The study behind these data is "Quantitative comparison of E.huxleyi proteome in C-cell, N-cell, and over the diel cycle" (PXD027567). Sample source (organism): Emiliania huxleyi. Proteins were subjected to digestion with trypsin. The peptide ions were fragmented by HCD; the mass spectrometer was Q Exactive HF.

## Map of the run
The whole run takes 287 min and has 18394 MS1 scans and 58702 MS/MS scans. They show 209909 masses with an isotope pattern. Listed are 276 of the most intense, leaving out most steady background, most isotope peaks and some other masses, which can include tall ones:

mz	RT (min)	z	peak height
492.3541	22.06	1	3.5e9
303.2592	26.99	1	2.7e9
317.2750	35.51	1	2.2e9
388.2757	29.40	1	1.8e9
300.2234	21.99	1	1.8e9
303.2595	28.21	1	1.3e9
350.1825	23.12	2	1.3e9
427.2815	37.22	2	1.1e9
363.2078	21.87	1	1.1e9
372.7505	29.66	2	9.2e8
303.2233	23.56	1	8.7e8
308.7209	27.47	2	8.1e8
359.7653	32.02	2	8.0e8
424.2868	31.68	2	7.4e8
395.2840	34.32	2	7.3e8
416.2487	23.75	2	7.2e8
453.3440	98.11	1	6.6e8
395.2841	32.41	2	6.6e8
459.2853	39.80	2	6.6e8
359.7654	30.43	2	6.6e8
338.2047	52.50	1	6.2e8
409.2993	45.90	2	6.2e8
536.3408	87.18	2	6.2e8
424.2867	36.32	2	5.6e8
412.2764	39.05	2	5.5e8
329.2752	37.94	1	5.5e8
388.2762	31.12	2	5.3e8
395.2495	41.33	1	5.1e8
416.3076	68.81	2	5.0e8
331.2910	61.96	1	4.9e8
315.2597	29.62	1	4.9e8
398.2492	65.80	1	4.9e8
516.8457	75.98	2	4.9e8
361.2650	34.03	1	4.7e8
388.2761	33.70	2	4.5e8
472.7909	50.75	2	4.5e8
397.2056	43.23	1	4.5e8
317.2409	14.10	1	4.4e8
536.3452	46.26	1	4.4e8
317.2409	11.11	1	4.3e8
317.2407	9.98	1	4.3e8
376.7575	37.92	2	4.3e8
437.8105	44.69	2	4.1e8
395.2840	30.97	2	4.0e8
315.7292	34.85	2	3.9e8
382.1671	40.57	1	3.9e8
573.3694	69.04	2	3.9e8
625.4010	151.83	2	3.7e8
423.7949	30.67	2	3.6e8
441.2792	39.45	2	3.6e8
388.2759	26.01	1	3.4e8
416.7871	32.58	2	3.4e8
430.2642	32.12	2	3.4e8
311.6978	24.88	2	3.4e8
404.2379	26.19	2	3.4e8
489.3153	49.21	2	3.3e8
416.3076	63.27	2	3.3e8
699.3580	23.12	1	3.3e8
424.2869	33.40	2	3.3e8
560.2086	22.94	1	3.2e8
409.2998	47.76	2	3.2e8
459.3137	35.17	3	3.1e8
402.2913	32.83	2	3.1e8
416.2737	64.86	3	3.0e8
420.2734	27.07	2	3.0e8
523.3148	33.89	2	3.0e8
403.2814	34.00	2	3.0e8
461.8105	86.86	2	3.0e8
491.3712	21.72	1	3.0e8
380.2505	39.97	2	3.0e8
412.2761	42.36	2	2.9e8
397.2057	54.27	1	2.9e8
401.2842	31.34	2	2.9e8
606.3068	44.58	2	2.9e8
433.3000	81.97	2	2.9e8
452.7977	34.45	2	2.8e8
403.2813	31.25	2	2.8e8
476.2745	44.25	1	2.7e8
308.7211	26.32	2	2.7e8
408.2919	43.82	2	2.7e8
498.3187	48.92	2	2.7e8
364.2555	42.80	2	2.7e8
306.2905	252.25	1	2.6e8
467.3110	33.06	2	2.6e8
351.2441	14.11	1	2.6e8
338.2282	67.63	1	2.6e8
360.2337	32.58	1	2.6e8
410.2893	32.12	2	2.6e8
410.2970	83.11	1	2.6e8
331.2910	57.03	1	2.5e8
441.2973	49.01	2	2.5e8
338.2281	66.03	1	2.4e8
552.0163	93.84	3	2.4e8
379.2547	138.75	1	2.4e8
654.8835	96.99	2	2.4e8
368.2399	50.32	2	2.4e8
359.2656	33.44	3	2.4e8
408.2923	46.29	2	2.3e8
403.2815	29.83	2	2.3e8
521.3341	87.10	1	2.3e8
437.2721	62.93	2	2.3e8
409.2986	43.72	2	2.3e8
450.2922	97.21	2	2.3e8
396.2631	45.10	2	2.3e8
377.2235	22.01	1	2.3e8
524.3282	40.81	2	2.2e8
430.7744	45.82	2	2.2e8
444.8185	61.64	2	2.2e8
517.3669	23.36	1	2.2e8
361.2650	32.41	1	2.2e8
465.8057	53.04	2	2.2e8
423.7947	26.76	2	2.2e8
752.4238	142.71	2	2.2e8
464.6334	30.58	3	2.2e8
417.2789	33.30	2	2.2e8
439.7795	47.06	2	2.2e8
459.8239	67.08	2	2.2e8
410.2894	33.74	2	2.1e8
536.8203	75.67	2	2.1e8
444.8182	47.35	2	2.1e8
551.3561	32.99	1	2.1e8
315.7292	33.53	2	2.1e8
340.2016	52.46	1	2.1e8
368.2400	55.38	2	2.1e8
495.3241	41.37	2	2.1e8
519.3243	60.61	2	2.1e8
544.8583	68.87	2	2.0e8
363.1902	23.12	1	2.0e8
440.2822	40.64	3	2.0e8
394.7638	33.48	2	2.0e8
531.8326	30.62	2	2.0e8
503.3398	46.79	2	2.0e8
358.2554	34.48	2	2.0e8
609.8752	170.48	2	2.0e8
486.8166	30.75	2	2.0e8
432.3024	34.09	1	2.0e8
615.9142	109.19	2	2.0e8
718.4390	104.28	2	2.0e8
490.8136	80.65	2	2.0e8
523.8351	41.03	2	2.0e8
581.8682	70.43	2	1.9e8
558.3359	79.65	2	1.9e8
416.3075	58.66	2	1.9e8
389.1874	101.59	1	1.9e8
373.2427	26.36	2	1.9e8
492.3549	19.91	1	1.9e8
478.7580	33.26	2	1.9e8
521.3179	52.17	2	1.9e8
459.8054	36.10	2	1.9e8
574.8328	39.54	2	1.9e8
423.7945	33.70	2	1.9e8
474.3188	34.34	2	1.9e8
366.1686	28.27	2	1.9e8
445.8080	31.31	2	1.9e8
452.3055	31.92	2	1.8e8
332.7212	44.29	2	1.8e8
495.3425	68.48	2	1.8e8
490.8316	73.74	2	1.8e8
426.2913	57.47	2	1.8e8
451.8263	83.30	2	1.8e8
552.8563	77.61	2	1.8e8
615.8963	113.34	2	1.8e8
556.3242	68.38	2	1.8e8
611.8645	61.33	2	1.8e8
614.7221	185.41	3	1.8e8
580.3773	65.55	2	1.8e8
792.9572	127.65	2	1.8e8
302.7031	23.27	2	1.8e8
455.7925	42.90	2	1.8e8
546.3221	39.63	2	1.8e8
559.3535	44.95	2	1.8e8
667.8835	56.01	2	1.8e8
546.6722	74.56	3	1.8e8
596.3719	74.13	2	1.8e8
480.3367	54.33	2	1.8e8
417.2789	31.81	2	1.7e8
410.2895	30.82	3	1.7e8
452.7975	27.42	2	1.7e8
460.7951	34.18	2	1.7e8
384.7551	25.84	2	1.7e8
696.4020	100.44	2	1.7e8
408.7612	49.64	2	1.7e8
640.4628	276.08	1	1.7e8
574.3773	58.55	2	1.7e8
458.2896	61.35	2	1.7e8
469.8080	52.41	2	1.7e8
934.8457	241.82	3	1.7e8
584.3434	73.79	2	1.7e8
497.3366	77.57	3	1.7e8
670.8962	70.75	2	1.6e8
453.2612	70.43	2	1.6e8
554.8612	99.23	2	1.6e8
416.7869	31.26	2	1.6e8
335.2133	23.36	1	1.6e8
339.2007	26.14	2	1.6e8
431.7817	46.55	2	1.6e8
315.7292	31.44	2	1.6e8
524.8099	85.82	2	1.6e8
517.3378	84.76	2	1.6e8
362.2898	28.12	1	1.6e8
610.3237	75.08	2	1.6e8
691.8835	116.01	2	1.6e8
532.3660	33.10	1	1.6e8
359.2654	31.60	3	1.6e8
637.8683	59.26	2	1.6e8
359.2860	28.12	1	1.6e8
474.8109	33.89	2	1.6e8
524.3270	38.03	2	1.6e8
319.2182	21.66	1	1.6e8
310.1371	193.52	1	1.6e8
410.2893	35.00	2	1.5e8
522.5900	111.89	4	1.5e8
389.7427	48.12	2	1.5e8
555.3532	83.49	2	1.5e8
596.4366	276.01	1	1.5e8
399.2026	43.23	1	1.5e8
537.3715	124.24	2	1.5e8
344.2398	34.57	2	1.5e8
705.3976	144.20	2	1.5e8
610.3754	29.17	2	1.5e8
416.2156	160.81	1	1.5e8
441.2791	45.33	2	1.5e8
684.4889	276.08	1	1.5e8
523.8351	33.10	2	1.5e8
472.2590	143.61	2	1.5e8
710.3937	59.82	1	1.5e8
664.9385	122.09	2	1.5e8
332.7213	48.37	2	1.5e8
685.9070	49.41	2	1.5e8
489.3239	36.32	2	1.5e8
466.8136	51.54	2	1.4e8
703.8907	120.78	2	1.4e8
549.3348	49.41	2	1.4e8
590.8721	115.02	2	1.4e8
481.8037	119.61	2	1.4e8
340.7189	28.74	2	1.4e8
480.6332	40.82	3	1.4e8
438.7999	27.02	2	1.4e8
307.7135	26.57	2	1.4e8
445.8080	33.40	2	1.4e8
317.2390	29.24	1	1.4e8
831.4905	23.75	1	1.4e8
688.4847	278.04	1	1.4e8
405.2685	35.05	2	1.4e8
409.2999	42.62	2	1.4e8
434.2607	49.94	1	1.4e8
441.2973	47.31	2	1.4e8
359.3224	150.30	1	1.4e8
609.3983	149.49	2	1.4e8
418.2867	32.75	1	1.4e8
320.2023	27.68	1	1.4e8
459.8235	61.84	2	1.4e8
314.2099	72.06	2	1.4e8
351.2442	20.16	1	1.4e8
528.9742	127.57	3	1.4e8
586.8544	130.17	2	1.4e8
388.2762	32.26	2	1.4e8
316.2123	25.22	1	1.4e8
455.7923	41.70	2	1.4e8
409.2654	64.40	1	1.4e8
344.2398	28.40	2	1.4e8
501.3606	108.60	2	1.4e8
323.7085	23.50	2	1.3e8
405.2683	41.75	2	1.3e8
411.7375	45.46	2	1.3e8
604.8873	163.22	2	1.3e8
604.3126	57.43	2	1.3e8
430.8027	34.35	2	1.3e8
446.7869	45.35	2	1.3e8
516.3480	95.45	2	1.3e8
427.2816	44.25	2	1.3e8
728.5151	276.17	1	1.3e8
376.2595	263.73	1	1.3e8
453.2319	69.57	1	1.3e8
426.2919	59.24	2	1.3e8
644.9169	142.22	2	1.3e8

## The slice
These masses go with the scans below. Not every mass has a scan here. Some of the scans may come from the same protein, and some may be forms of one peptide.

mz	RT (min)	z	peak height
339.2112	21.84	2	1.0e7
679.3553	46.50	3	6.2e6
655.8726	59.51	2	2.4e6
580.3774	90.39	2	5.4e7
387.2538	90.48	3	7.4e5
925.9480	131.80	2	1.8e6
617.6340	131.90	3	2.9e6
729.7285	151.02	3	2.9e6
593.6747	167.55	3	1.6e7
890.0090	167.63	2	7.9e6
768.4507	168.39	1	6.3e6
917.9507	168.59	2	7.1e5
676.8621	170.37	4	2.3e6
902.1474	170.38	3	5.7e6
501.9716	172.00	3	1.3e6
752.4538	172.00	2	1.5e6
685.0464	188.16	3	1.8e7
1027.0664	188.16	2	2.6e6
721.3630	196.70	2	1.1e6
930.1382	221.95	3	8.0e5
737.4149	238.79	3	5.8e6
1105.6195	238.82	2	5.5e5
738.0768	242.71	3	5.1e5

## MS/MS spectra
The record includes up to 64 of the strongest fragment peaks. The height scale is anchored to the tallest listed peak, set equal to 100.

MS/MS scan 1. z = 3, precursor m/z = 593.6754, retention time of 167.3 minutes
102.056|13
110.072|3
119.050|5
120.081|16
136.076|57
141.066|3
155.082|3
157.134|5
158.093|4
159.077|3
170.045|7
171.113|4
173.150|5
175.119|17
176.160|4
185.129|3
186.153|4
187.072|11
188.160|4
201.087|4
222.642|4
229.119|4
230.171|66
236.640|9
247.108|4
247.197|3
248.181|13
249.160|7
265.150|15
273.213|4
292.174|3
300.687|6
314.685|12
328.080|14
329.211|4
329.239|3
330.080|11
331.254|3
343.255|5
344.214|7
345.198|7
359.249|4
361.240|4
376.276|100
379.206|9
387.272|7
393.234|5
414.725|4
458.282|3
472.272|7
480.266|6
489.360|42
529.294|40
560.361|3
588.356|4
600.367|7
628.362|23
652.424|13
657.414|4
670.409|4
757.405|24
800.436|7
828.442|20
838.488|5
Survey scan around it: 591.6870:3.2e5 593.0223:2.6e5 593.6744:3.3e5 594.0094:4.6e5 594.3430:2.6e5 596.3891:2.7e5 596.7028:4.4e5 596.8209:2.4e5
Proposed peptides:
1) (tmt)-NQGVEALGEYLK(tmt) (99%)
Labelled peaks: 102.056 is immonium E | 136.076 is immonium Y | 157.134 is int(AL-28) | 159.077 is int(GE-28) | 171.113 is int(LG) | 185.129 is int(AL) | 187.072 is int(GE) | 201.087 is int(EA) | 229.119 is int(VE) | 230.171 is tag ion | 344.214 is b1 | 359.249 is y1-17 | 376.276 is y1 | 472.272 is b2 | 489.360 is y2 | 529.294 is b3 | 600.367 is a4 | 628.362 is b4 | 652.424 is y3 | 757.405 is b5 | 828.442 is b6 | 838.488 is y5

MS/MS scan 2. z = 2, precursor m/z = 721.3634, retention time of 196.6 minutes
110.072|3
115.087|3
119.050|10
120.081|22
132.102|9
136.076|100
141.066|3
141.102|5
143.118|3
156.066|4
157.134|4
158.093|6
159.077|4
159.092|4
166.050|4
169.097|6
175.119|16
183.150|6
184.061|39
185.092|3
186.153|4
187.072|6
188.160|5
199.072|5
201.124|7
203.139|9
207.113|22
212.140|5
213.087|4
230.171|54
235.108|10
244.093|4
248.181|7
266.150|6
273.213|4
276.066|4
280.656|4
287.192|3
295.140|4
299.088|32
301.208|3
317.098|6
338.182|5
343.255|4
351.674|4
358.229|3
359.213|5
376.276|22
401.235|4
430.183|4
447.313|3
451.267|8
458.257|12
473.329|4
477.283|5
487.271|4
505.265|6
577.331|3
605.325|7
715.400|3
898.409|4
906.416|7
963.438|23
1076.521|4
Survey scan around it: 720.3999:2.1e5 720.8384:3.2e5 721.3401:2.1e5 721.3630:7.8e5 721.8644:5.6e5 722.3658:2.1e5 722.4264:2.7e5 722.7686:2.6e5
Proposed peptides:
1) (tmt)-GNGFDADGLYAL (99%)
Labelled peaks: 120.081 is immonium F | 132.102 is y1 | 136.076 is immonium Y | 203.139 is y2 | 230.171 is tag ion | 244.093 is int(ADG) | 287.192 is b1 | 401.235 is b2 | 458.257 is b3 | 577.331 is a4 | 605.325 is b4 | 906.416 is b7 | 963.438 is b8 | 1076.521 is b9

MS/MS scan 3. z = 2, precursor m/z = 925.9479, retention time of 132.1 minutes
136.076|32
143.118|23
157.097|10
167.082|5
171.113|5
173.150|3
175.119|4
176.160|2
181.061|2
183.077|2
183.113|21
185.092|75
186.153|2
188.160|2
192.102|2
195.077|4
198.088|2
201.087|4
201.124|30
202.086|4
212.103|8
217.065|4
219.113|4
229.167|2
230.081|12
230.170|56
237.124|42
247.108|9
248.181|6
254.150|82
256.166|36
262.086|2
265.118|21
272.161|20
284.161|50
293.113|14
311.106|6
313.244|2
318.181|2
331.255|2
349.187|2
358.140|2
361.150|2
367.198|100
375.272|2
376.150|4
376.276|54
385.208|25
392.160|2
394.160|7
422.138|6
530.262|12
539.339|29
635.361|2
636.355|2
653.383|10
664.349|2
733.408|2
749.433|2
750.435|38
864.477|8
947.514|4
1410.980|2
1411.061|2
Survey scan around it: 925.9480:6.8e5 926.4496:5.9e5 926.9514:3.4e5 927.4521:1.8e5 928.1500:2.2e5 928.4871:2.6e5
Proposed peptides:
1) (ac)-AAVTYEYM(ox)NPNYK(tmt) (99%)
Labelled peaks: 136.076 is immonium Y | 143.118 is int(AV-28) | 157.097 is a2 | 167.082 is b2-18 | 171.113 is int(AV) | 183.113 is int(VT-18) | 185.092 is b2 | 201.124 is int(VT) | 212.103 is int(NP) | 230.170 is tag ion | 237.124 is int(TY-28) | 247.108 is int(TY-18) | 254.150 is int(AVT-18) | 256.166 is a3 | 262.086 is int(M(ox)N) | 265.118 is int(TY) | 272.161 is int(AVT) | 284.161 is b3 | 293.113 is int(YE) | 311.106 is int(YM(ox)) | 367.198 is b4-18 | 376.150 is int(TYE-18) | 376.276 is y1 | 385.208 is b4 | 394.160 is int(TYE) | 530.262 is b5-18 | 539.339 is y2 | 636.355 is y3-17 | 653.383 is y3 | 733.408 is y4-17 | 750.435 is y4 | 864.477 is y5 | 947.514 is y6-64

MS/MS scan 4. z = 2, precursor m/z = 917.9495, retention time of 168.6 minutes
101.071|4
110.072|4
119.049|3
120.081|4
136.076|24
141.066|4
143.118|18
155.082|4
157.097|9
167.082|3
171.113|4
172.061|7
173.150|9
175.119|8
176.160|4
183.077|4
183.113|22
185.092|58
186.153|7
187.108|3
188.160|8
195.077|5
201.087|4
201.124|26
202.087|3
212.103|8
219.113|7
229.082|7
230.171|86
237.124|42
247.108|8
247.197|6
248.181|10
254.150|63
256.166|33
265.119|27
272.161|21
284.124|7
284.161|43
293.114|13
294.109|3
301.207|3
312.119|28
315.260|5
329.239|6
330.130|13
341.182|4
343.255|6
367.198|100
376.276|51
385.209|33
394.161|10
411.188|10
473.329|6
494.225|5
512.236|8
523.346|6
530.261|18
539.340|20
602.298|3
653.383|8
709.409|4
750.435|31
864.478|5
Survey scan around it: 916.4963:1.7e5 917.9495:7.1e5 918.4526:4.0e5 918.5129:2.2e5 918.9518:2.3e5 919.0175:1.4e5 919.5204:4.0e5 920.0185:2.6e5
Compared with scan 3, the neutral mass is about 16.00 Da lighter. Recurring here: that scan's b2, b3, b4, y1, y2, y3, y4 and y5.
Proposed peptides:
1) (ac)-AAVTYEYMNPNYK(tmt) (99%)
Labelled peaks: 136.076 is immonium Y | 143.118 is int(AV-28) | 157.097 is a2 | 167.082 is b2-18 | 171.113 is int(AV) | 183.113 is int(VT-18) | 185.092 is b2 | 201.124 is int(VT) | 212.103 is int(NP) | 230.171 is tag ion | 237.124 is int(TY-28) | 247.108 is int(TY-18) | 254.150 is int(AVT-18) | 256.166 is a3 | 265.119 is int(TY) | 272.161 is int(AVT) | 284.161 is b3 | 293.114 is int(YE) | 367.198 is b4-18 | 376.276 is y1 | 385.209 is b4 | 394.161 is int(TYE) | 530.261 is b5-18 | 539.340 is y2 | 653.383 is y3 | 750.435 is y4 | 864.478 is y5

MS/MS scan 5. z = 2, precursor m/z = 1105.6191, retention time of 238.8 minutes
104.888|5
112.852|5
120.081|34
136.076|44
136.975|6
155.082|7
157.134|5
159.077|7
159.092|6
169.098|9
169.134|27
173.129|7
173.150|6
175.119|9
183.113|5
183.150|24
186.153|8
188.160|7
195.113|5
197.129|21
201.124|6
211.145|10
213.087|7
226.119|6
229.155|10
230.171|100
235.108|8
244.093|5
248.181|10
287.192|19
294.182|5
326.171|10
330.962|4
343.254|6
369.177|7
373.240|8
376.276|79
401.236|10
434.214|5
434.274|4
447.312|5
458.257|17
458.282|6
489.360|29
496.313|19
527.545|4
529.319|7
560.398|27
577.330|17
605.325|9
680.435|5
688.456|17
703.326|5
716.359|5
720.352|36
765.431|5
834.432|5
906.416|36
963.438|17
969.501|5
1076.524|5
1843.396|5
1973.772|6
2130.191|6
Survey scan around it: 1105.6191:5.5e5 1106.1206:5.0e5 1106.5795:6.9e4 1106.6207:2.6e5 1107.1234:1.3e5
Against scan 2, the neutral mass is about 768.51 Da heavier. The peaks in common include that scan's b1, b2, b3, b4, b7, b8 and b9.
Proposed peptides:
1) (tmt)-GNGFDADGLYALVQALK(tmt) (99%)
Labelled peaks: 120.081 is immonium F | 136.076 is immonium Y | 230.171 is tag ion | 235.108 is int(YA) | 244.093 is int(ADG) | 287.192 is b1 | 373.240 is a2 | 376.276 is y1 | 401.236 is b2 | 458.257 is b3 | 489.360 is y2 | 560.398 is y3 | 577.330 is a4 | 605.325 is b4 | 688.456 is y4 | 703.326 is b5-17 | 720.352 is b5 | 906.416 is b7 | 963.438 is b8 | 1076.524 is b9

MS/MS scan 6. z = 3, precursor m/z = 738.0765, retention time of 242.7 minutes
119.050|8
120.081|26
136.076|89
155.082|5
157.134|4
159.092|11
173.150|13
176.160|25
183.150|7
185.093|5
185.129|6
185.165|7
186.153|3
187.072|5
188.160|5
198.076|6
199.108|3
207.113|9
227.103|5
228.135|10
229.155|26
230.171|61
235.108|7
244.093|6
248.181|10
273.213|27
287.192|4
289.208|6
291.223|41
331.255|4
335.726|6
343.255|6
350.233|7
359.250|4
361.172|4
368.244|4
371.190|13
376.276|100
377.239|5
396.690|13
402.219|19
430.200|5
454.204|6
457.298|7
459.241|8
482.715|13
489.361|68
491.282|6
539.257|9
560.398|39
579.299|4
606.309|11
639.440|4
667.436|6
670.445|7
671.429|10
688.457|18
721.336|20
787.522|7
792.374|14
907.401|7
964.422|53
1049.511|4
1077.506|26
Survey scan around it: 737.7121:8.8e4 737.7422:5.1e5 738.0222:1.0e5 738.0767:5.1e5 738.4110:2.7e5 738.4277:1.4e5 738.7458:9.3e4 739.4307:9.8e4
Proposed peptides:
1) (tmt)-GN(deam)GFDADGLYALVQALK(tmt) at M+1 (60%)
Labelled peaks: 120.081 is immonium F | 136.076 is immonium Y | 157.134 is int(AL-28) | 185.129 is int(AL) | 187.072 is int(DA) | 207.113 is int(YA-28) | 228.135 is int(VQ) | 230.171 is tag ion | 235.108 is int(YA) | 244.093 is int(ADG) | 287.192 is b1 | 359.250 is y1-17 | 376.276 is y1 | 402.219 is b2 | 459.241 is b3 | 489.361 is y2 | 560.398 is y3 | 606.309 is b4 | 670.445 is y4-18 | 671.429 is y4-17 | 688.457 is y4 | 721.336 is b5 | 787.522 is y5 | 792.374 is b6 | 907.401 is b7 | 964.422 is b8 | 1049.511 is a9 | 1077.506 is b9

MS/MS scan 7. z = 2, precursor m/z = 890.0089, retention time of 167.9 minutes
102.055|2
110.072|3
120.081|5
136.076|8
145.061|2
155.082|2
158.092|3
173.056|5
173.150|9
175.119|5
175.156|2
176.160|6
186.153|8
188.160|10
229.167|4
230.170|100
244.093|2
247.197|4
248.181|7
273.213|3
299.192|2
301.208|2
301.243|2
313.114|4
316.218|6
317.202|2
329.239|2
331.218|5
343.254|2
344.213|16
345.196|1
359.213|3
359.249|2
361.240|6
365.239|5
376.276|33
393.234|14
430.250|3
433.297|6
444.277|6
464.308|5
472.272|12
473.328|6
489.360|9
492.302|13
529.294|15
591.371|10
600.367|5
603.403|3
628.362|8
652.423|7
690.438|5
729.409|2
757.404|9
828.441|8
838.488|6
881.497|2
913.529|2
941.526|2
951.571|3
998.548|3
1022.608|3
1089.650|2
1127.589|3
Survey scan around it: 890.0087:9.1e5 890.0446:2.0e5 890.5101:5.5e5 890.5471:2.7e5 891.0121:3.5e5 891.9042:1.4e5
The same neutral mass as scan 1, in a different charge state. The peaks in common include that scan's b3, b4, b5, b6, y1, y2, y3 and y5.
Proposed peptides:
1) (tmt)-NQGVEALGEYLK(tmt) (99%)
Labelled peaks: 102.055 is immonium E | 136.076 is immonium Y | 230.170 is tag ion | 316.218 is a1 | 344.213 is b1 | 359.249 is y1-17 | 376.276 is y1 | 444.277 is a2 | 472.272 is b2 | 489.360 is y2 | 529.294 is b3 | 600.367 is a4 | 628.362 is b4 | 652.423 is y3 | 729.409 is a5 | 757.404 is b5 | 828.441 is b6 | 838.488 is y5 | 881.497 is precursor-17(2+) | 913.529 is a7 | 941.526 is b7 | 951.571 is y6 | 998.548 is b8 | 1022.608 is y7 | 1127.589 is b9

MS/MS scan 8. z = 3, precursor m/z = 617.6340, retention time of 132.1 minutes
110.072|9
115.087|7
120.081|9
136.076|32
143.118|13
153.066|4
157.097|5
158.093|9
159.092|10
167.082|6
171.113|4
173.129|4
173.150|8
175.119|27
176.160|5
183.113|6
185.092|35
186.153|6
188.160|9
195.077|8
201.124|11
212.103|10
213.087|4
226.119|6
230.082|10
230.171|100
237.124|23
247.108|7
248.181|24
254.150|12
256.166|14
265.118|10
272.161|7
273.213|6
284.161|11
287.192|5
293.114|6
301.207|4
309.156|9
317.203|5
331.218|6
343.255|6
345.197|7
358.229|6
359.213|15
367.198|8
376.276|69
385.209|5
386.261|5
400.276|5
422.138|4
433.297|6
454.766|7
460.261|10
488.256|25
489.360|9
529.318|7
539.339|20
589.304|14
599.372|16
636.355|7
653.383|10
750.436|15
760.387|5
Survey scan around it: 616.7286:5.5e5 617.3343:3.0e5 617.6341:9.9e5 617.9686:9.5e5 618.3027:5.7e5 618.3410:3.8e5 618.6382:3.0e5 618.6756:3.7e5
The same neutral mass as scan 3, in a different charge state and at about the same time. The peaks in common include scan 3's b2, b3, b4, y1, y2, y3 and y4.
Proposed peptides:
1) (ac)-AAVTYEYM(ox)NPNYK(tmt) (99%)
Labelled peaks: 136.076 is immonium Y | 157.097 is a2 | 167.082 is b2-18 | 185.092 is b2 | 230.171 is tag ion | 254.150 is int(AVT-18) | 256.166 is a3 | 272.161 is int(AVT) | 284.161 is b3 | 367.198 is b4-18 | 376.276 is y1 | 385.209 is b4 | 539.339 is y2 | 636.355 is y3-17 | 653.383 is y3 | 750.436 is y4

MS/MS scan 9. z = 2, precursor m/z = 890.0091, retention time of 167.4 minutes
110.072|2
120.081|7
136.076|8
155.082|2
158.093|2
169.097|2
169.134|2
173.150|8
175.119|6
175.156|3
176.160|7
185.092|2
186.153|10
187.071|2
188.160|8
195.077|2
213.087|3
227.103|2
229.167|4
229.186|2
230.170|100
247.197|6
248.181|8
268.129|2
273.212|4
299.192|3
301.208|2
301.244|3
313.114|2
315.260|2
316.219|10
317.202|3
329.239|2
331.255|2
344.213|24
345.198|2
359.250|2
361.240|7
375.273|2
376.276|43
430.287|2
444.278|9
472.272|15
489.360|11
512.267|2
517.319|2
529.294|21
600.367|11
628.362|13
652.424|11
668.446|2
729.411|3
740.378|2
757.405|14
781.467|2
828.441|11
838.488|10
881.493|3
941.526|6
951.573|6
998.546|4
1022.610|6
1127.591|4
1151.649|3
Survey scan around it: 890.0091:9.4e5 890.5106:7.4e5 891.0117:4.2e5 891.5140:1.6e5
Same precursor as scan 7. Recurring here: scan 7's b8, b9, y1, y2, y3, y5, y6 and y7.
Proposed peptides:
1) (tmt)-NQGVEALGEYLK(tmt) (99%)
Labelled peaks: 136.076 is immonium Y | 187.071 is int(GE) | 230.170 is tag ion | 316.219 is a1 | 344.213 is b1 | 359.250 is y1-17 | 376.276 is y1 | 444.278 is a2 | 472.272 is b2 | 489.360 is y2 | 512.267 is b3-17 | 529.294 is b3 | 600.367 is a4 | 628.362 is b4 | 652.424 is y3 | 729.411 is a5 | 740.378 is b5-17 | 757.405 is b5 | 781.467 is y4 | 828.441 is b6 | 838.488 is y5 | 881.493 is precursor-17(2+) | 941.526 is b7 | 951.573 is y6 | 998.546 is b8 | 1022.610 is y7 | 1127.591 is b9 | 1151.649 is y8

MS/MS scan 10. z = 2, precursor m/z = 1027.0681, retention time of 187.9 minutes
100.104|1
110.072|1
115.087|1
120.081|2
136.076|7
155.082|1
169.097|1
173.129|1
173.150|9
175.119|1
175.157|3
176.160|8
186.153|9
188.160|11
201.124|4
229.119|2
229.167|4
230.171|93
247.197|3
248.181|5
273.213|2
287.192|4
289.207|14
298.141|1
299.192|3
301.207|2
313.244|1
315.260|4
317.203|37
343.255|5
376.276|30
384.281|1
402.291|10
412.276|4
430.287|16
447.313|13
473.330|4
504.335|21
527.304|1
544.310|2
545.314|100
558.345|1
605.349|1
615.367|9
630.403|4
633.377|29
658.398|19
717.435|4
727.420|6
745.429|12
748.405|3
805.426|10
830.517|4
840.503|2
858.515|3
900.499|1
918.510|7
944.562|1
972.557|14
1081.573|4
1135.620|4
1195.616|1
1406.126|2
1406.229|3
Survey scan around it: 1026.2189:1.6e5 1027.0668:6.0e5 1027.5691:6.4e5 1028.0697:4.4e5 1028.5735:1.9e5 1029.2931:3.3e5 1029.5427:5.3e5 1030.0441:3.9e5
Proposed peptides:
1) (tmt)-SLDLSLNYIGDEGAK(tmt) (99%)
Labelled peaks: 136.076 is immonium Y | 173.129 is int(LS-28) | 201.124 is int(LS) | 229.119 is int(LD) | 230.171 is tag ion | 289.207 is a1 | 317.203 is b1 | 376.276 is y1 | 402.291 is a2 | 412.276 is b2-18 | 430.287 is b2 | 447.313 is y2 | 504.335 is y3 | 527.304 is b3-18 | 545.314 is b3 | 615.367 is y4-18 | 630.403 is a4 | 633.377 is y4 | 658.398 is b4 | 717.435 is a5 | 727.420 is b5-18 | 745.429 is b5 | 748.405 is y5 | 805.426 is y6 | 830.517 is a6 | 840.503 is b6-18 | 858.515 is b6 | 900.499 is y7-18 | 918.510 is y7 | 944.562 is a7 | 972.557 is b7 | 1081.573 is y8 | 1135.620 is b8 | 1195.616 is y9

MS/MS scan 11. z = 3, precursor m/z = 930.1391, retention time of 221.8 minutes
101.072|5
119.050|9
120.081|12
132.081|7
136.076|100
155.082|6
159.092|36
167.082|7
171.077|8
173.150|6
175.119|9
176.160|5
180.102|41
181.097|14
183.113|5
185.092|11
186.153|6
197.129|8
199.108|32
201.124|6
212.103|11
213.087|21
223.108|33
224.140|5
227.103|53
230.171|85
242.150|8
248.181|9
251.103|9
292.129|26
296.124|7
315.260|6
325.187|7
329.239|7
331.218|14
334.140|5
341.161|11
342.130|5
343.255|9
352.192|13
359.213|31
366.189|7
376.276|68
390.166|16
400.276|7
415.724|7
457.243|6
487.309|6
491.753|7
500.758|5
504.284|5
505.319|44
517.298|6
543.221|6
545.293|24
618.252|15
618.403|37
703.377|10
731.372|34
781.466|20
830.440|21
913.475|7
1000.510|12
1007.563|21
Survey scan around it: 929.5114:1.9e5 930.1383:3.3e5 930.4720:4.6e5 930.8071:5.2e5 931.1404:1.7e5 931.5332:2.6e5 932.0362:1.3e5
Proposed peptides:
1) (tmt)-EWWVTSYQLM(ox)PDPEYLEK(tmt) (99%)
Labelled peaks: 101.072 is immonium Q | 136.076 is immonium Y | 159.092 is immonium W | 183.113 is int(VT-18) | 185.092 is int(PD-28) | 199.108 is int(PE-28) | 201.124 is int(VT) | 213.087 is int(PD) | 223.108 is int(SY-28) | 227.103 is int(PE) | 230.171 is tag ion | 242.150 is int(QL) | 251.103 is int(SY) | 292.129 is int(YQ) | 331.218 is a1 | 342.130 is int(DPE) | 359.213 is b1 | 376.276 is y1 | 390.166 is int(PEY) | 487.309 is y2-18 | 504.284 is y6(2+) | 505.319 is y2 | 517.298 is a2 | 545.293 is b2 | 618.403 is y3 | 703.377 is a3 | 731.372 is b3 | 781.466 is y4 | 830.440 is b4 | 913.475 is b5-18 | 1000.510 is b6-18 | 1007.563 is y6

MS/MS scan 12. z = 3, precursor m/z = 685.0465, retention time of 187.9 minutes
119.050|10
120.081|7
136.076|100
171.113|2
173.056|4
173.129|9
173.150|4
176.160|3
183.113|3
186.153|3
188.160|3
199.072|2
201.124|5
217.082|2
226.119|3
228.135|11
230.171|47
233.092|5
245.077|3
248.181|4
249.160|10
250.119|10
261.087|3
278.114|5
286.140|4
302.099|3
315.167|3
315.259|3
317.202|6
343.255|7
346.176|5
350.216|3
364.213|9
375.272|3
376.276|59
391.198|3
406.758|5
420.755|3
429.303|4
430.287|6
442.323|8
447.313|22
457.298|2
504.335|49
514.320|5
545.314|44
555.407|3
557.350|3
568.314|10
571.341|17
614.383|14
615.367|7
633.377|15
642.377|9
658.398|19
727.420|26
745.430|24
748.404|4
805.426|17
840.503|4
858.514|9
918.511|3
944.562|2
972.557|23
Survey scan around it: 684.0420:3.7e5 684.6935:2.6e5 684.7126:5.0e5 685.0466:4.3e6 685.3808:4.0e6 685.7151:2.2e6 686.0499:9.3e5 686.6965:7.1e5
Same neutral mass as scan 10, at another charge and at about the same time. Recurring here: scan 10's b7, y1, y2, y3, y4, y5, y6 and y7.
Proposed peptides:
1) (tmt)-SLDLSLNYIGDEGAK(tmt) (99%)
Labelled peaks: 136.076 is immonium Y | 171.113 is int(IG) | 173.056 is int(GD) | 173.129 is int(LS-28) | 183.113 is int(LS-18) | 201.124 is int(LS) | 217.082 is int(DE-28) | 228.135 is int(LN) | 230.171 is tag ion | 245.077 is int(DE) | 250.119 is int(NY-28) | 278.114 is int(NY) | 286.140 is int(IGD) | 302.099 is int(GDE) | 315.167 is int(SLN) | 317.202 is b1 | 376.276 is y1 | 391.198 is int(LNY) | 429.303 is y2-18 | 430.287 is b2 | 447.313 is y2 | 504.335 is y3 | 545.314 is b3 | 615.367 is y4-18 | 633.377 is y4 | 658.398 is b4 | 727.420 is b5-18 | 745.430 is b5 | 748.404 is y5 | 805.426 is y6 | 840.503 is b6-18 | 858.514 is b6 | 918.511 is y7 | 944.562 is a7 | 972.557 is b7

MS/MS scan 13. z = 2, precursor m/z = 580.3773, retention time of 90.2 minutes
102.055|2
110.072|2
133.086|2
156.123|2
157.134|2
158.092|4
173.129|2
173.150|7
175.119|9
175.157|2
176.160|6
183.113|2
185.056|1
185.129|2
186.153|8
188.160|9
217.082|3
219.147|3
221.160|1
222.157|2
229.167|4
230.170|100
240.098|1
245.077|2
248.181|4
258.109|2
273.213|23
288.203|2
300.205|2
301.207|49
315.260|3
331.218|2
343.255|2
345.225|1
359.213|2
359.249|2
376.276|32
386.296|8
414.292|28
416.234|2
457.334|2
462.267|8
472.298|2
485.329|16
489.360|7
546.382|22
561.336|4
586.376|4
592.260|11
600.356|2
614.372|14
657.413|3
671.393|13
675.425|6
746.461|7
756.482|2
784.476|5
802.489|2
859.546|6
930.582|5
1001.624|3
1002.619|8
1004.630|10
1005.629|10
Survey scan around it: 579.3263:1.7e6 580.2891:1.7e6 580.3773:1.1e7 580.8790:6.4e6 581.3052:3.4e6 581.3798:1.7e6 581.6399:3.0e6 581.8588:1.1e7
Proposed peptides:
1) (tmt)-ALAEGLK(tmt) (90%)
Labelled peaks: 102.055 is immonium E | 157.134 is int(LA-28) | 185.129 is int(LA) | 230.170 is tag ion | 240.098 is int(AEG-18) | 258.109 is int(AEG) | 273.213 is a1 | 301.207 is b1 | 359.249 is y1-17 | 376.276 is y1 | 386.296 is a2 | 414.292 is b2 | 457.334 is a3 | 485.329 is b3 | 489.360 is y2 | 546.382 is y3 | 586.376 is a4 | 614.372 is b4 | 657.413 is y4-18 | 671.393 is b5 | 675.425 is y4 | 746.461 is y5 | 756.482 is a6 | 784.476 is b6 | 859.546 is y6

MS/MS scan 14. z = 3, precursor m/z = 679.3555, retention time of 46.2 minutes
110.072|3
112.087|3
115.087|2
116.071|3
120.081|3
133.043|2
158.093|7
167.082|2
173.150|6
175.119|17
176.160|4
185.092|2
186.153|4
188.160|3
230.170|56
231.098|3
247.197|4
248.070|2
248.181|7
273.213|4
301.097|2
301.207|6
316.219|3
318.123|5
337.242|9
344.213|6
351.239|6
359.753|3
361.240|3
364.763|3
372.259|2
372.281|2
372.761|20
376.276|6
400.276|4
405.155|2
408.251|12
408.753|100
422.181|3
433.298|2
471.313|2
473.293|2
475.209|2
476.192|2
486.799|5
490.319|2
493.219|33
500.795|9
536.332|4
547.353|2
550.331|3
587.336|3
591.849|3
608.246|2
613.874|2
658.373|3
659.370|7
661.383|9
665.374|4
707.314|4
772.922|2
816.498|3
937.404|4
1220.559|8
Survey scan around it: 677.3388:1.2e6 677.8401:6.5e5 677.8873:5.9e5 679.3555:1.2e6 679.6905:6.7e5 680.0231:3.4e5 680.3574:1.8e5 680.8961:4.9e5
Proposed peptides:
1) (tmt)-NK(tmt)DPSVTEVDASC(cam)R (99%)
Labelled peaks: 112.087 is immonium R-17 | 133.043 is immonium C(cam) | 158.093 is y1-17 | 167.082 is int(PS-18) | 175.119 is y1 | 185.092 is int(PS) | 230.170 is tag ion | 231.098 is int(TE) | 248.070 is int(SC(cam)) | 316.219 is a1 | 318.123 is y2-17 | 344.213 is b1 | 351.239 is b2(2+) | 405.155 is y3-17 | 408.753 is b3(2+) | 422.181 is y3 | 473.293 is int(K(tmt)D) | 475.209 is y4-18 | 476.192 is y4-17 | 493.219 is y4 | 500.795 is b5(2+) | 550.331 is b6(2+) | 591.849 is b7-18(2+) | 608.246 is y5 | 665.374 is b8(2+) | 707.314 is y6 | 816.498 is b3 | 937.404 is y8 | 1220.559 is y11

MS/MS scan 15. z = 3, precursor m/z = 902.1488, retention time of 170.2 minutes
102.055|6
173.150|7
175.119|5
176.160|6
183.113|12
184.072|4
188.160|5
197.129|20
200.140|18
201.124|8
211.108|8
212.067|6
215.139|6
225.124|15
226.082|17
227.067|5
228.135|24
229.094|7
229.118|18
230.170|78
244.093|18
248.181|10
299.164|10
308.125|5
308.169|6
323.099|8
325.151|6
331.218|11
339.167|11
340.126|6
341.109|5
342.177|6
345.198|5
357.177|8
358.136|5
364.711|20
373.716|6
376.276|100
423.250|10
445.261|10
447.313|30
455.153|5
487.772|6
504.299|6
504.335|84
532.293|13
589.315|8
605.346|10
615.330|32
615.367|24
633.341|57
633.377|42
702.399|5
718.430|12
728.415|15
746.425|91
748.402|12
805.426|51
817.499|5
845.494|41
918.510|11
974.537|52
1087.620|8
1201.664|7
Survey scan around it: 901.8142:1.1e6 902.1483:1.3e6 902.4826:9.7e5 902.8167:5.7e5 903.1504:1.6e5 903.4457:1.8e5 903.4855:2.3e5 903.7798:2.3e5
Proposed peptides:
1) (tmt)-TNSTLVELNINENNLGDEGAK(tmt) at M+1 (99%)
Labelled peaks: 102.055 is immonium E | 197.129 is int(TL-18) | 200.140 is int(LN-28) | 201.124 is int(VE-28) | 211.108 is int(VE-18) | 215.139 is int(TL) | 226.082 is int(NE-18) | 228.135 is int(LN) | 229.094 is int(NN) | 229.118 is int(VE) | 230.170 is tag ion | 244.093 is int(NE) | 331.218 is b1 | 339.167 is int(ELN-18) | 340.126 is int(NEN-18) | 342.177 is int(NIN) | 357.177 is int(ELN) | 358.136 is int(NEN) | 376.276 is y1 | 445.261 is b2 | 447.313 is y2 | 504.299 is a3 | 504.335 is y3 | 532.293 is b3 | 605.346 is a4 | 615.330 is b4-18 | 615.367 is y4-18 | 633.341 is b4 | 633.377 is y4 | 718.430 is a5 | 728.415 is b5-18 | 746.425 is b5 | 748.402 is y5 | 805.426 is y6 | 817.499 is a6 | 845.494 is b6 | 918.510 is y7 | 974.537 is b7 | 1087.620 is b8 | 1201.664 is b9

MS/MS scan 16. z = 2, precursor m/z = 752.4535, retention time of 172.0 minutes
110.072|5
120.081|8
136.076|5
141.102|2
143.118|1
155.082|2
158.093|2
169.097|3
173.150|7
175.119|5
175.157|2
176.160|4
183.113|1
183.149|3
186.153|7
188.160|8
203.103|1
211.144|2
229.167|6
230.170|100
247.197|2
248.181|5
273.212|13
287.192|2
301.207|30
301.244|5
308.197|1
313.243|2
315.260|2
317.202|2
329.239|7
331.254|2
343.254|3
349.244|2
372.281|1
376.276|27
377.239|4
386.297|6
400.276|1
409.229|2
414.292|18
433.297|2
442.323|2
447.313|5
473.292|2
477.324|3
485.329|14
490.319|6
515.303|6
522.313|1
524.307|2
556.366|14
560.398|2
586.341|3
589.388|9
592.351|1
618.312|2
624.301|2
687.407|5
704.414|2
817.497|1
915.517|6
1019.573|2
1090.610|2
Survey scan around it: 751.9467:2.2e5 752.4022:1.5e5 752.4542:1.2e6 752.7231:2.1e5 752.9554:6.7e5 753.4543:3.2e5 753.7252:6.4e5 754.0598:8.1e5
Proposed peptides:
1) (tmt)-AIAAMLDVNK(tmt) (99%)
Labelled peaks: 230.170 is tag ion | 273.212 is a1 | 301.207 is b1 | 376.276 is y1 | 386.297 is a2 | 414.292 is b2 | 473.292 is y2-17 | 485.329 is b3 | 490.319 is y2 | 556.366 is b4 | 589.388 is y3 | 687.407 is b5 | 704.414 is y4 | 817.497 is y5 | 915.517 is b7 | 1019.573 is y7 | 1090.610 is y8

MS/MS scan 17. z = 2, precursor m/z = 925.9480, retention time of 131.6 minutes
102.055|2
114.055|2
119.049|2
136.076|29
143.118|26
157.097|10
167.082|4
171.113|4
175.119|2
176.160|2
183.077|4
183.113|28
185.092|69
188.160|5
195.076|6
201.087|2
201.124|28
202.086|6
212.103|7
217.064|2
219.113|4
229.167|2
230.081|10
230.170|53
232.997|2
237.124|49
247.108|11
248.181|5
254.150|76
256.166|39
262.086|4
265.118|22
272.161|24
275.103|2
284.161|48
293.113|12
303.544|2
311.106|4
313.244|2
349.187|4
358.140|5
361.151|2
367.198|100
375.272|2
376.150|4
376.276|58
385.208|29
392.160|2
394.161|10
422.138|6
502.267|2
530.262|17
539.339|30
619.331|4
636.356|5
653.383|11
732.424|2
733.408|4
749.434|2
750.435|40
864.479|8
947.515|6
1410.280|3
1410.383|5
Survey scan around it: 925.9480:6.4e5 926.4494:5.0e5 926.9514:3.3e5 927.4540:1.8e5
The same precursor as scan 3. Shared peaks include scan 3's b2, b3, b4, y1, y2, y3, y4 and y5.
Proposed peptides:
1) (ac)-AAVTYEYM(ox)NPNYK(tmt) (99%)
Labelled peaks: 102.055 is immonium E | 114.055 is b1 | 136.076 is immonium Y | 143.118 is int(AV-28) | 157.097 is a2 | 167.082 is b2-18 | 171.113 is int(AV) | 183.113 is int(VT-18) | 185.092 is b2 | 201.124 is int(VT) | 212.103 is int(NP) | 230.170 is tag ion | 237.124 is int(TY-28) | 247.108 is int(TY-18) | 254.150 is int(AVT-18) | 256.166 is a3 | 262.086 is int(M(ox)N) | 265.118 is int(TY) | 272.161 is int(AVT) | 275.103 is int(YE-18) | 284.161 is b3 | 293.113 is int(YE) | 311.106 is int(YM(ox)) | 367.198 is b4-18 | 376.150 is int(TYE-18) | 376.276 is y1 | 385.208 is b4 | 394.161 is int(TYE) | 530.262 is b5-18 | 539.339 is y2 | 636.356 is y3-17 | 653.383 is y3 | 732.424 is y4-18 | 733.408 is y4-17 | 750.435 is y4 | 864.479 is y5 | 947.515 is y6-64

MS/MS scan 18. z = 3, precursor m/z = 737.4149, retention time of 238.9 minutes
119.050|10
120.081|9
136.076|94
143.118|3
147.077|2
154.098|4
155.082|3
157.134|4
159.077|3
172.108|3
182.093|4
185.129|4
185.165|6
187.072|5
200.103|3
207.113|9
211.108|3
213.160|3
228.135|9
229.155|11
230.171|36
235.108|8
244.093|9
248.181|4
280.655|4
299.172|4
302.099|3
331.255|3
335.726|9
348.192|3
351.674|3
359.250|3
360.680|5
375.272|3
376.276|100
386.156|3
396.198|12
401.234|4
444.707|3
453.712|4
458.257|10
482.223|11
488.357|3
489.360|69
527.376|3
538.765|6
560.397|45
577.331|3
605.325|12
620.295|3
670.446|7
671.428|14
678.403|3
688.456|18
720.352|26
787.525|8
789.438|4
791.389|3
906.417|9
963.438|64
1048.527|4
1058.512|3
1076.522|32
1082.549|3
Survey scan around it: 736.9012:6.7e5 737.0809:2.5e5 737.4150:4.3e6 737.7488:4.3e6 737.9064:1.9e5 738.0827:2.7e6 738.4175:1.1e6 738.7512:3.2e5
The same neutral mass as scan 5, in a different charge state and at about the same time. The peaks in common include scan 5's b5, b7, b8, b9, y1, y2, y3 and y4.
Proposed peptides:
1) (tmt)-GNGFDADGLYALVQALK(tmt) (99%)
Labelled peaks: 120.081 is immonium F | 136.076 is immonium Y | 157.134 is int(AL-28) | 159.077 is int(DA-28) | 172.108 is int(QA-28) | 185.129 is int(AL) | 185.165 is int(LV-28) | 187.072 is int(DA) | 200.103 is int(QA) | 207.113 is int(YA-28) | 213.160 is int(LV) | 228.135 is int(VQ) | 230.171 is tag ion | 235.108 is int(YA) | 244.093 is int(ADG) | 299.172 is int(VQA) | 302.099 is int(DAD) | 348.192 is int(LYA) | 359.250 is y1-17 | 376.276 is y1 | 401.234 is b2 | 458.257 is b3 | 489.360 is y2 | 560.397 is y3 | 577.331 is a4 | 605.325 is b4 | 670.446 is y4-18 | 671.428 is y4-17 | 688.456 is y4 | 720.352 is b5 | 787.525 is y5 | 791.389 is b6 | 906.417 is b7 | 963.438 is b8 | 1048.527 is a9 | 1058.512 is b9-18 | 1076.522 is b9

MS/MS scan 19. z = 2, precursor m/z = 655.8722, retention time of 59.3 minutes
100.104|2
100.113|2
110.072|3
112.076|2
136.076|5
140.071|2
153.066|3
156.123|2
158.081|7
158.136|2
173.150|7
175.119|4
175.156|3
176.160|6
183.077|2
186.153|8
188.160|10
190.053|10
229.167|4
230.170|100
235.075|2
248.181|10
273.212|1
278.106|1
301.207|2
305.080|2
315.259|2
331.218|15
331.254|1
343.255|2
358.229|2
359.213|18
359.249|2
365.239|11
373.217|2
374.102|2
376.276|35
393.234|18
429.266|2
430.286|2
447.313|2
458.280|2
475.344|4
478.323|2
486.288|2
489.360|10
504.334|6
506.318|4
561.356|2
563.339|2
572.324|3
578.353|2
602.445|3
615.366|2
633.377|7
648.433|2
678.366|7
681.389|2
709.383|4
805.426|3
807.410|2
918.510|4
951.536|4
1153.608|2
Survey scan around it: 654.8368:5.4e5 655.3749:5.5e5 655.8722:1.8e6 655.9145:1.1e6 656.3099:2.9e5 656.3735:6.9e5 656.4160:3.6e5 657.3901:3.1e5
Compared with scan 12, this peptide measures about 742.39 Da lighter. Recurring here: that scan's y1, y2, y3, y4, y6 and y7.
Proposed peptides:
1) (tmt)-YIGDEGAK(tmt) (99%)
Labelled peaks: 136.076 is immonium Y | 230.170 is tag ion | 359.249 is y1-17 | 365.239 is a1 | 376.276 is y1 | 393.234 is b1 | 430.286 is y2-17 | 447.313 is y2 | 478.323 is a2 | 504.334 is y3 | 506.318 is b2 | 563.339 is b3 | 615.366 is y4-18 | 633.377 is y4 | 678.366 is b4 | 805.426 is y6 | 807.410 is b5 | 918.510 is y7

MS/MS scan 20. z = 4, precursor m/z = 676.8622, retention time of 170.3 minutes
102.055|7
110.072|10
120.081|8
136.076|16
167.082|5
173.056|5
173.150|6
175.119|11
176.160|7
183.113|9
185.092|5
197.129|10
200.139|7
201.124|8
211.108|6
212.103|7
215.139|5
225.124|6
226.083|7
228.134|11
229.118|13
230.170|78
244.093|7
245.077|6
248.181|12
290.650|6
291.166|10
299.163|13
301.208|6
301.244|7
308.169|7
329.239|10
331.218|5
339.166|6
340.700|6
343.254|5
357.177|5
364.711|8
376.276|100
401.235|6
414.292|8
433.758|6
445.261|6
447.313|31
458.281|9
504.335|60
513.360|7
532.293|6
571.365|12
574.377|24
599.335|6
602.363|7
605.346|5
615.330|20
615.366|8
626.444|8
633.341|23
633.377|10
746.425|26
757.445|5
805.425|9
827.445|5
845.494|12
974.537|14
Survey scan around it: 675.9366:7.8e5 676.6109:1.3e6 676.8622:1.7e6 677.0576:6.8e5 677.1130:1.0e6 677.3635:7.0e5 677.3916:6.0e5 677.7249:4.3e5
Proposed peptides:
1) (tmt)-TNSTLVELNINENNLGDEGAK(tmt) at M+1 (98%)
Labelled peaks: 102.055 is immonium E | 173.056 is int(GD) | 197.129 is int(TL-18) | 200.139 is int(LN-28) | 201.124 is int(VE-28) | 211.108 is int(VE-18) | 215.139 is int(TL) | 226.083 is int(NE-18) | 228.134 is int(LN) | 229.118 is int(VE) | 230.170 is tag ion | 244.093 is int(NE) | 245.077 is int(DE) | 331.218 is b1 | 339.166 is int(ELN-18) | 357.177 is int(ELN) | 376.276 is y1 | 445.261 is b2 | 447.313 is y2 | 504.335 is y3 | 532.293 is b3 | 605.346 is a4 | 615.330 is b4-18 | 615.366 is y4-18 | 633.341 is b4 | 633.377 is y4 | 746.425 is b5 | 805.425 is y6 | 845.494 is b6 | 974.537 is b7

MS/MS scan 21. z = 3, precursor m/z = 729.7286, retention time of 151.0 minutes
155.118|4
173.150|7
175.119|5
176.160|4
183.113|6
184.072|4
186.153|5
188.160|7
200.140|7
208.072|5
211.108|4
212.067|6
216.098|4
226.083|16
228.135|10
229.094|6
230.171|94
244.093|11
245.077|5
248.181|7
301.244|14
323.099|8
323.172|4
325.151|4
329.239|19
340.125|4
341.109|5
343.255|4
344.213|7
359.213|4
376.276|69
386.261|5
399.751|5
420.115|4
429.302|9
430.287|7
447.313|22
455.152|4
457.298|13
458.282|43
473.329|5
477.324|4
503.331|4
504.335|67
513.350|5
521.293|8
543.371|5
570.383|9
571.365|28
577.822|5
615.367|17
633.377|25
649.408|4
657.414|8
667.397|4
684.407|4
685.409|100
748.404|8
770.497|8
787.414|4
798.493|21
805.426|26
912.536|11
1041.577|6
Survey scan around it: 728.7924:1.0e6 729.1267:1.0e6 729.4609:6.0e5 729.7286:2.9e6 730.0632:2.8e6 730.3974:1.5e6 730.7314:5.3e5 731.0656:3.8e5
Proposed peptides:
1) (tmt)-VELNINENNLGDEGAK(tmt) (99%)
Labelled peaks: 200.140 is int(LN-28) | 216.098 is int(NE-28) | 226.083 is int(NE-18) | 228.135 is int(LN) | 229.094 is int(NN) | 230.171 is tag ion | 244.093 is int(NE) | 245.077 is int(DE) | 301.244 is a1 | 329.239 is b1 | 376.276 is y1 | 429.302 is y2-18 | 430.287 is a2 | 447.313 is y2 | 458.282 is b2 | 504.335 is y3 | 543.371 is a3 | 571.365 is b3 | 615.367 is y4-18 | 633.377 is y4 | 657.414 is a4 | 667.397 is b4-18 | 685.409 is b4 | 748.404 is y5 | 770.497 is a5 | 787.414 is y6-18 | 798.493 is b5 | 805.426 is y6 | 912.536 is b6 | 1041.577 is b7

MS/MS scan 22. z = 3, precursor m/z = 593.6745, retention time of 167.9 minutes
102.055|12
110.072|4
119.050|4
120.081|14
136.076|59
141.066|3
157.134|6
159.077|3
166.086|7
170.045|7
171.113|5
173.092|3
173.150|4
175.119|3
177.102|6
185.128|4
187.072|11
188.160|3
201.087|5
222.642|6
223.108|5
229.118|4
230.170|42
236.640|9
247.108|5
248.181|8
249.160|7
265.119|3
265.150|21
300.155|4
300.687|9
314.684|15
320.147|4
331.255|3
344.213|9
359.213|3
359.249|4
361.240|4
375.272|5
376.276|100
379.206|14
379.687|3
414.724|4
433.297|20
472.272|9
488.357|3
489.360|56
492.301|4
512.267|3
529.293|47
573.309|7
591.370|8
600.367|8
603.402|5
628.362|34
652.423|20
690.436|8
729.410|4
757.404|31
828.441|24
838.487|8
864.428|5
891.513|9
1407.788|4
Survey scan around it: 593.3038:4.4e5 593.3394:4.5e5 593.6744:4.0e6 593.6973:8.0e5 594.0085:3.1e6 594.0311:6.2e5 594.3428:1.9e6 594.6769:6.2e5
Same neutral mass as scan 7, at another charge and at about the same time. Recurring here: that scan's b3, b4, b5, b6, y1, y2, y3 and y5.
Proposed peptides:
1) (tmt)-NQGVEALGEYLK(tmt) (99%)
Labelled peaks: 102.055 is immonium E | 136.076 is immonium Y | 157.134 is int(AL-28) | 159.077 is int(GE-28) | 171.113 is int(LG) | 173.092 is int(EA-28) | 185.128 is int(AL) | 187.072 is int(GE) | 201.087 is int(EA) | 229.118 is int(VE) | 230.170 is tag ion | 300.155 is int(VEA) | 344.213 is b1 | 359.249 is y1-17 | 376.276 is y1 | 472.272 is b2 | 489.360 is y2 | 512.267 is b3-17 | 529.293 is b3 | 600.367 is a4 | 628.362 is b4 | 652.423 is y3 | 729.410 is a5 | 757.404 is b5 | 828.441 is b6 | 838.487 is y5

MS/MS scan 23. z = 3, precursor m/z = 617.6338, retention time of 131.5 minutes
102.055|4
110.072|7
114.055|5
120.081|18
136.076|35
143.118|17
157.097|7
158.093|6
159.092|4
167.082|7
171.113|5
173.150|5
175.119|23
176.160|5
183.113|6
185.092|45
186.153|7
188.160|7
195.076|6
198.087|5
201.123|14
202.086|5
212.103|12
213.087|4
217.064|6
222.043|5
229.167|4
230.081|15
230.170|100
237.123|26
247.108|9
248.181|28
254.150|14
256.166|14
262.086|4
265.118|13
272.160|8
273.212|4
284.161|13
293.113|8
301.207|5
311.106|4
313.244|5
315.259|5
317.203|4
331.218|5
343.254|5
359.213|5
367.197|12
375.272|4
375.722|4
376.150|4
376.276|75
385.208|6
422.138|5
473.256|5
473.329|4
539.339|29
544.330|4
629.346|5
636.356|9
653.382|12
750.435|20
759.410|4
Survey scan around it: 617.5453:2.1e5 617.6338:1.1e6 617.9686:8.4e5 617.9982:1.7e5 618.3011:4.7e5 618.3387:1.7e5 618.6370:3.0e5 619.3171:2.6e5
The same precursor as scan 8. The peaks in common include that scan's b2, b3, b4, y1, y2, y3 and y4.
Proposed peptides:
1) (ac)-AAVTYEYM(ox)NPNYK(tmt) (99%)
Labelled peaks: 102.055 is immonium E | 114.055 is b1 | 136.076 is immonium Y | 157.097 is a2 | 167.082 is b2-18 | 185.092 is b2 | 230.170 is tag ion | 254.150 is int(AVT-18) | 256.166 is a3 | 272.160 is int(AVT) | 284.161 is b3 | 367.197 is b4-18 | 375.722 is y4(2+) | 376.276 is y1 | 385.208 is b4 | 539.339 is y2 | 636.356 is y3-17 | 653.382 is y3 | 750.435 is y4

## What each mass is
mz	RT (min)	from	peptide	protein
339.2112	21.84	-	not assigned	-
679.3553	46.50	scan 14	(tmt)-NK(tmt)DPSVTEVDASC(cam)R	Uncharacterized protein (R1C5H6)
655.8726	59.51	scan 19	(tmt)-YIGDEGAK(tmt)	Uncharacterized protein (R1C5H6)
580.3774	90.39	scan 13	(tmt)-ALAEGLK(tmt)	Uncharacterized protein (R1C5H6)
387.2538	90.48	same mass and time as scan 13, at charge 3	(tmt)-ALAEGLK(tmt)	Uncharacterized protein (R1C5H6)
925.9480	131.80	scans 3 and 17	(ac)-AAVTYEYM(ox)NPNYK(tmt)	Uncharacterized protein (R1C5H6)
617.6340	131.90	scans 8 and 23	(ac)-AAVTYEYM(ox)NPNYK(tmt)	Uncharacterized protein (R1C5H6)
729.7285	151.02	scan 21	(tmt)-VELNINENNLGDEGAK(tmt)	Uncharacterized protein (R1C5H6)
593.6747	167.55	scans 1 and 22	(tmt)-NQGVEALGEYLK(tmt)	Uncharacterized protein (R1C5H6)
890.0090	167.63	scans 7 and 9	(tmt)-NQGVEALGEYLK(tmt)	Uncharacterized protein (R1C5H6)
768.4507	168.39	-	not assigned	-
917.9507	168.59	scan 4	(ac)-AAVTYEYMNPNYK(tmt)	Uncharacterized protein (R1C5H6)
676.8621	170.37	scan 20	(tmt)-TNSTLVELNINENNLGDEGAK(tmt) at M+1	Uncharacterized protein (R1C5H6)
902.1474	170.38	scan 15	(tmt)-TNSTLVELNINENNLGDEGAK(tmt) at M+1	Uncharacterized protein (R1C5H6)
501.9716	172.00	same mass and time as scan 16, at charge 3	(tmt)-AIAAMLDVNK(tmt)	Uncharacterized protein (R1C5H6)
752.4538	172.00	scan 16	(tmt)-AIAAMLDVNK(tmt)	Uncharacterized protein (R1C5H6)
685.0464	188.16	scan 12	(tmt)-SLDLSLNYIGDEGAK(tmt)	Uncharacterized protein (R1C5H6)
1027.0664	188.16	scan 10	(tmt)-SLDLSLNYIGDEGAK(tmt)	Uncharacterized protein (R1C5H6)
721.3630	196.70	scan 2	(tmt)-GNGFDADGLYAL	Uncharacterized protein (R1C5H6)
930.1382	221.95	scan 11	(tmt)-EWWVTSYQLM(ox)PDPEYLEK(tmt)	Uncharacterized protein (R1C5H6)
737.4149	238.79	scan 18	(tmt)-GNGFDADGLYALVQALK(tmt)	Uncharacterized protein (R1C5H6)
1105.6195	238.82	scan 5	(tmt)-GNGFDADGLYALVQALK(tmt)	Uncharacterized protein (R1C5H6)
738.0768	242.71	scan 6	(tmt)-GN(deam)GFDADGLYALVQALK(tmt) at M+1 (uncertain)	Uncharacterized protein (R1C5H6), if the peptide is right

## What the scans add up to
- Scans 1, 2, 3, 4, 5, 7, 8, 9, 10, 11, 12, 13, 14, 15, 16, 17, 18, 19, 20, 21, 22 and 23: 12 peptides of Uncharacterized protein (EHUX00137_LOCUS42486, R1C5H6). These scans cover residues 2-14, 20-37, 40-53, 80-96, 113-152 and 159-183 of its 232 residues. Scan 6 may belong here too.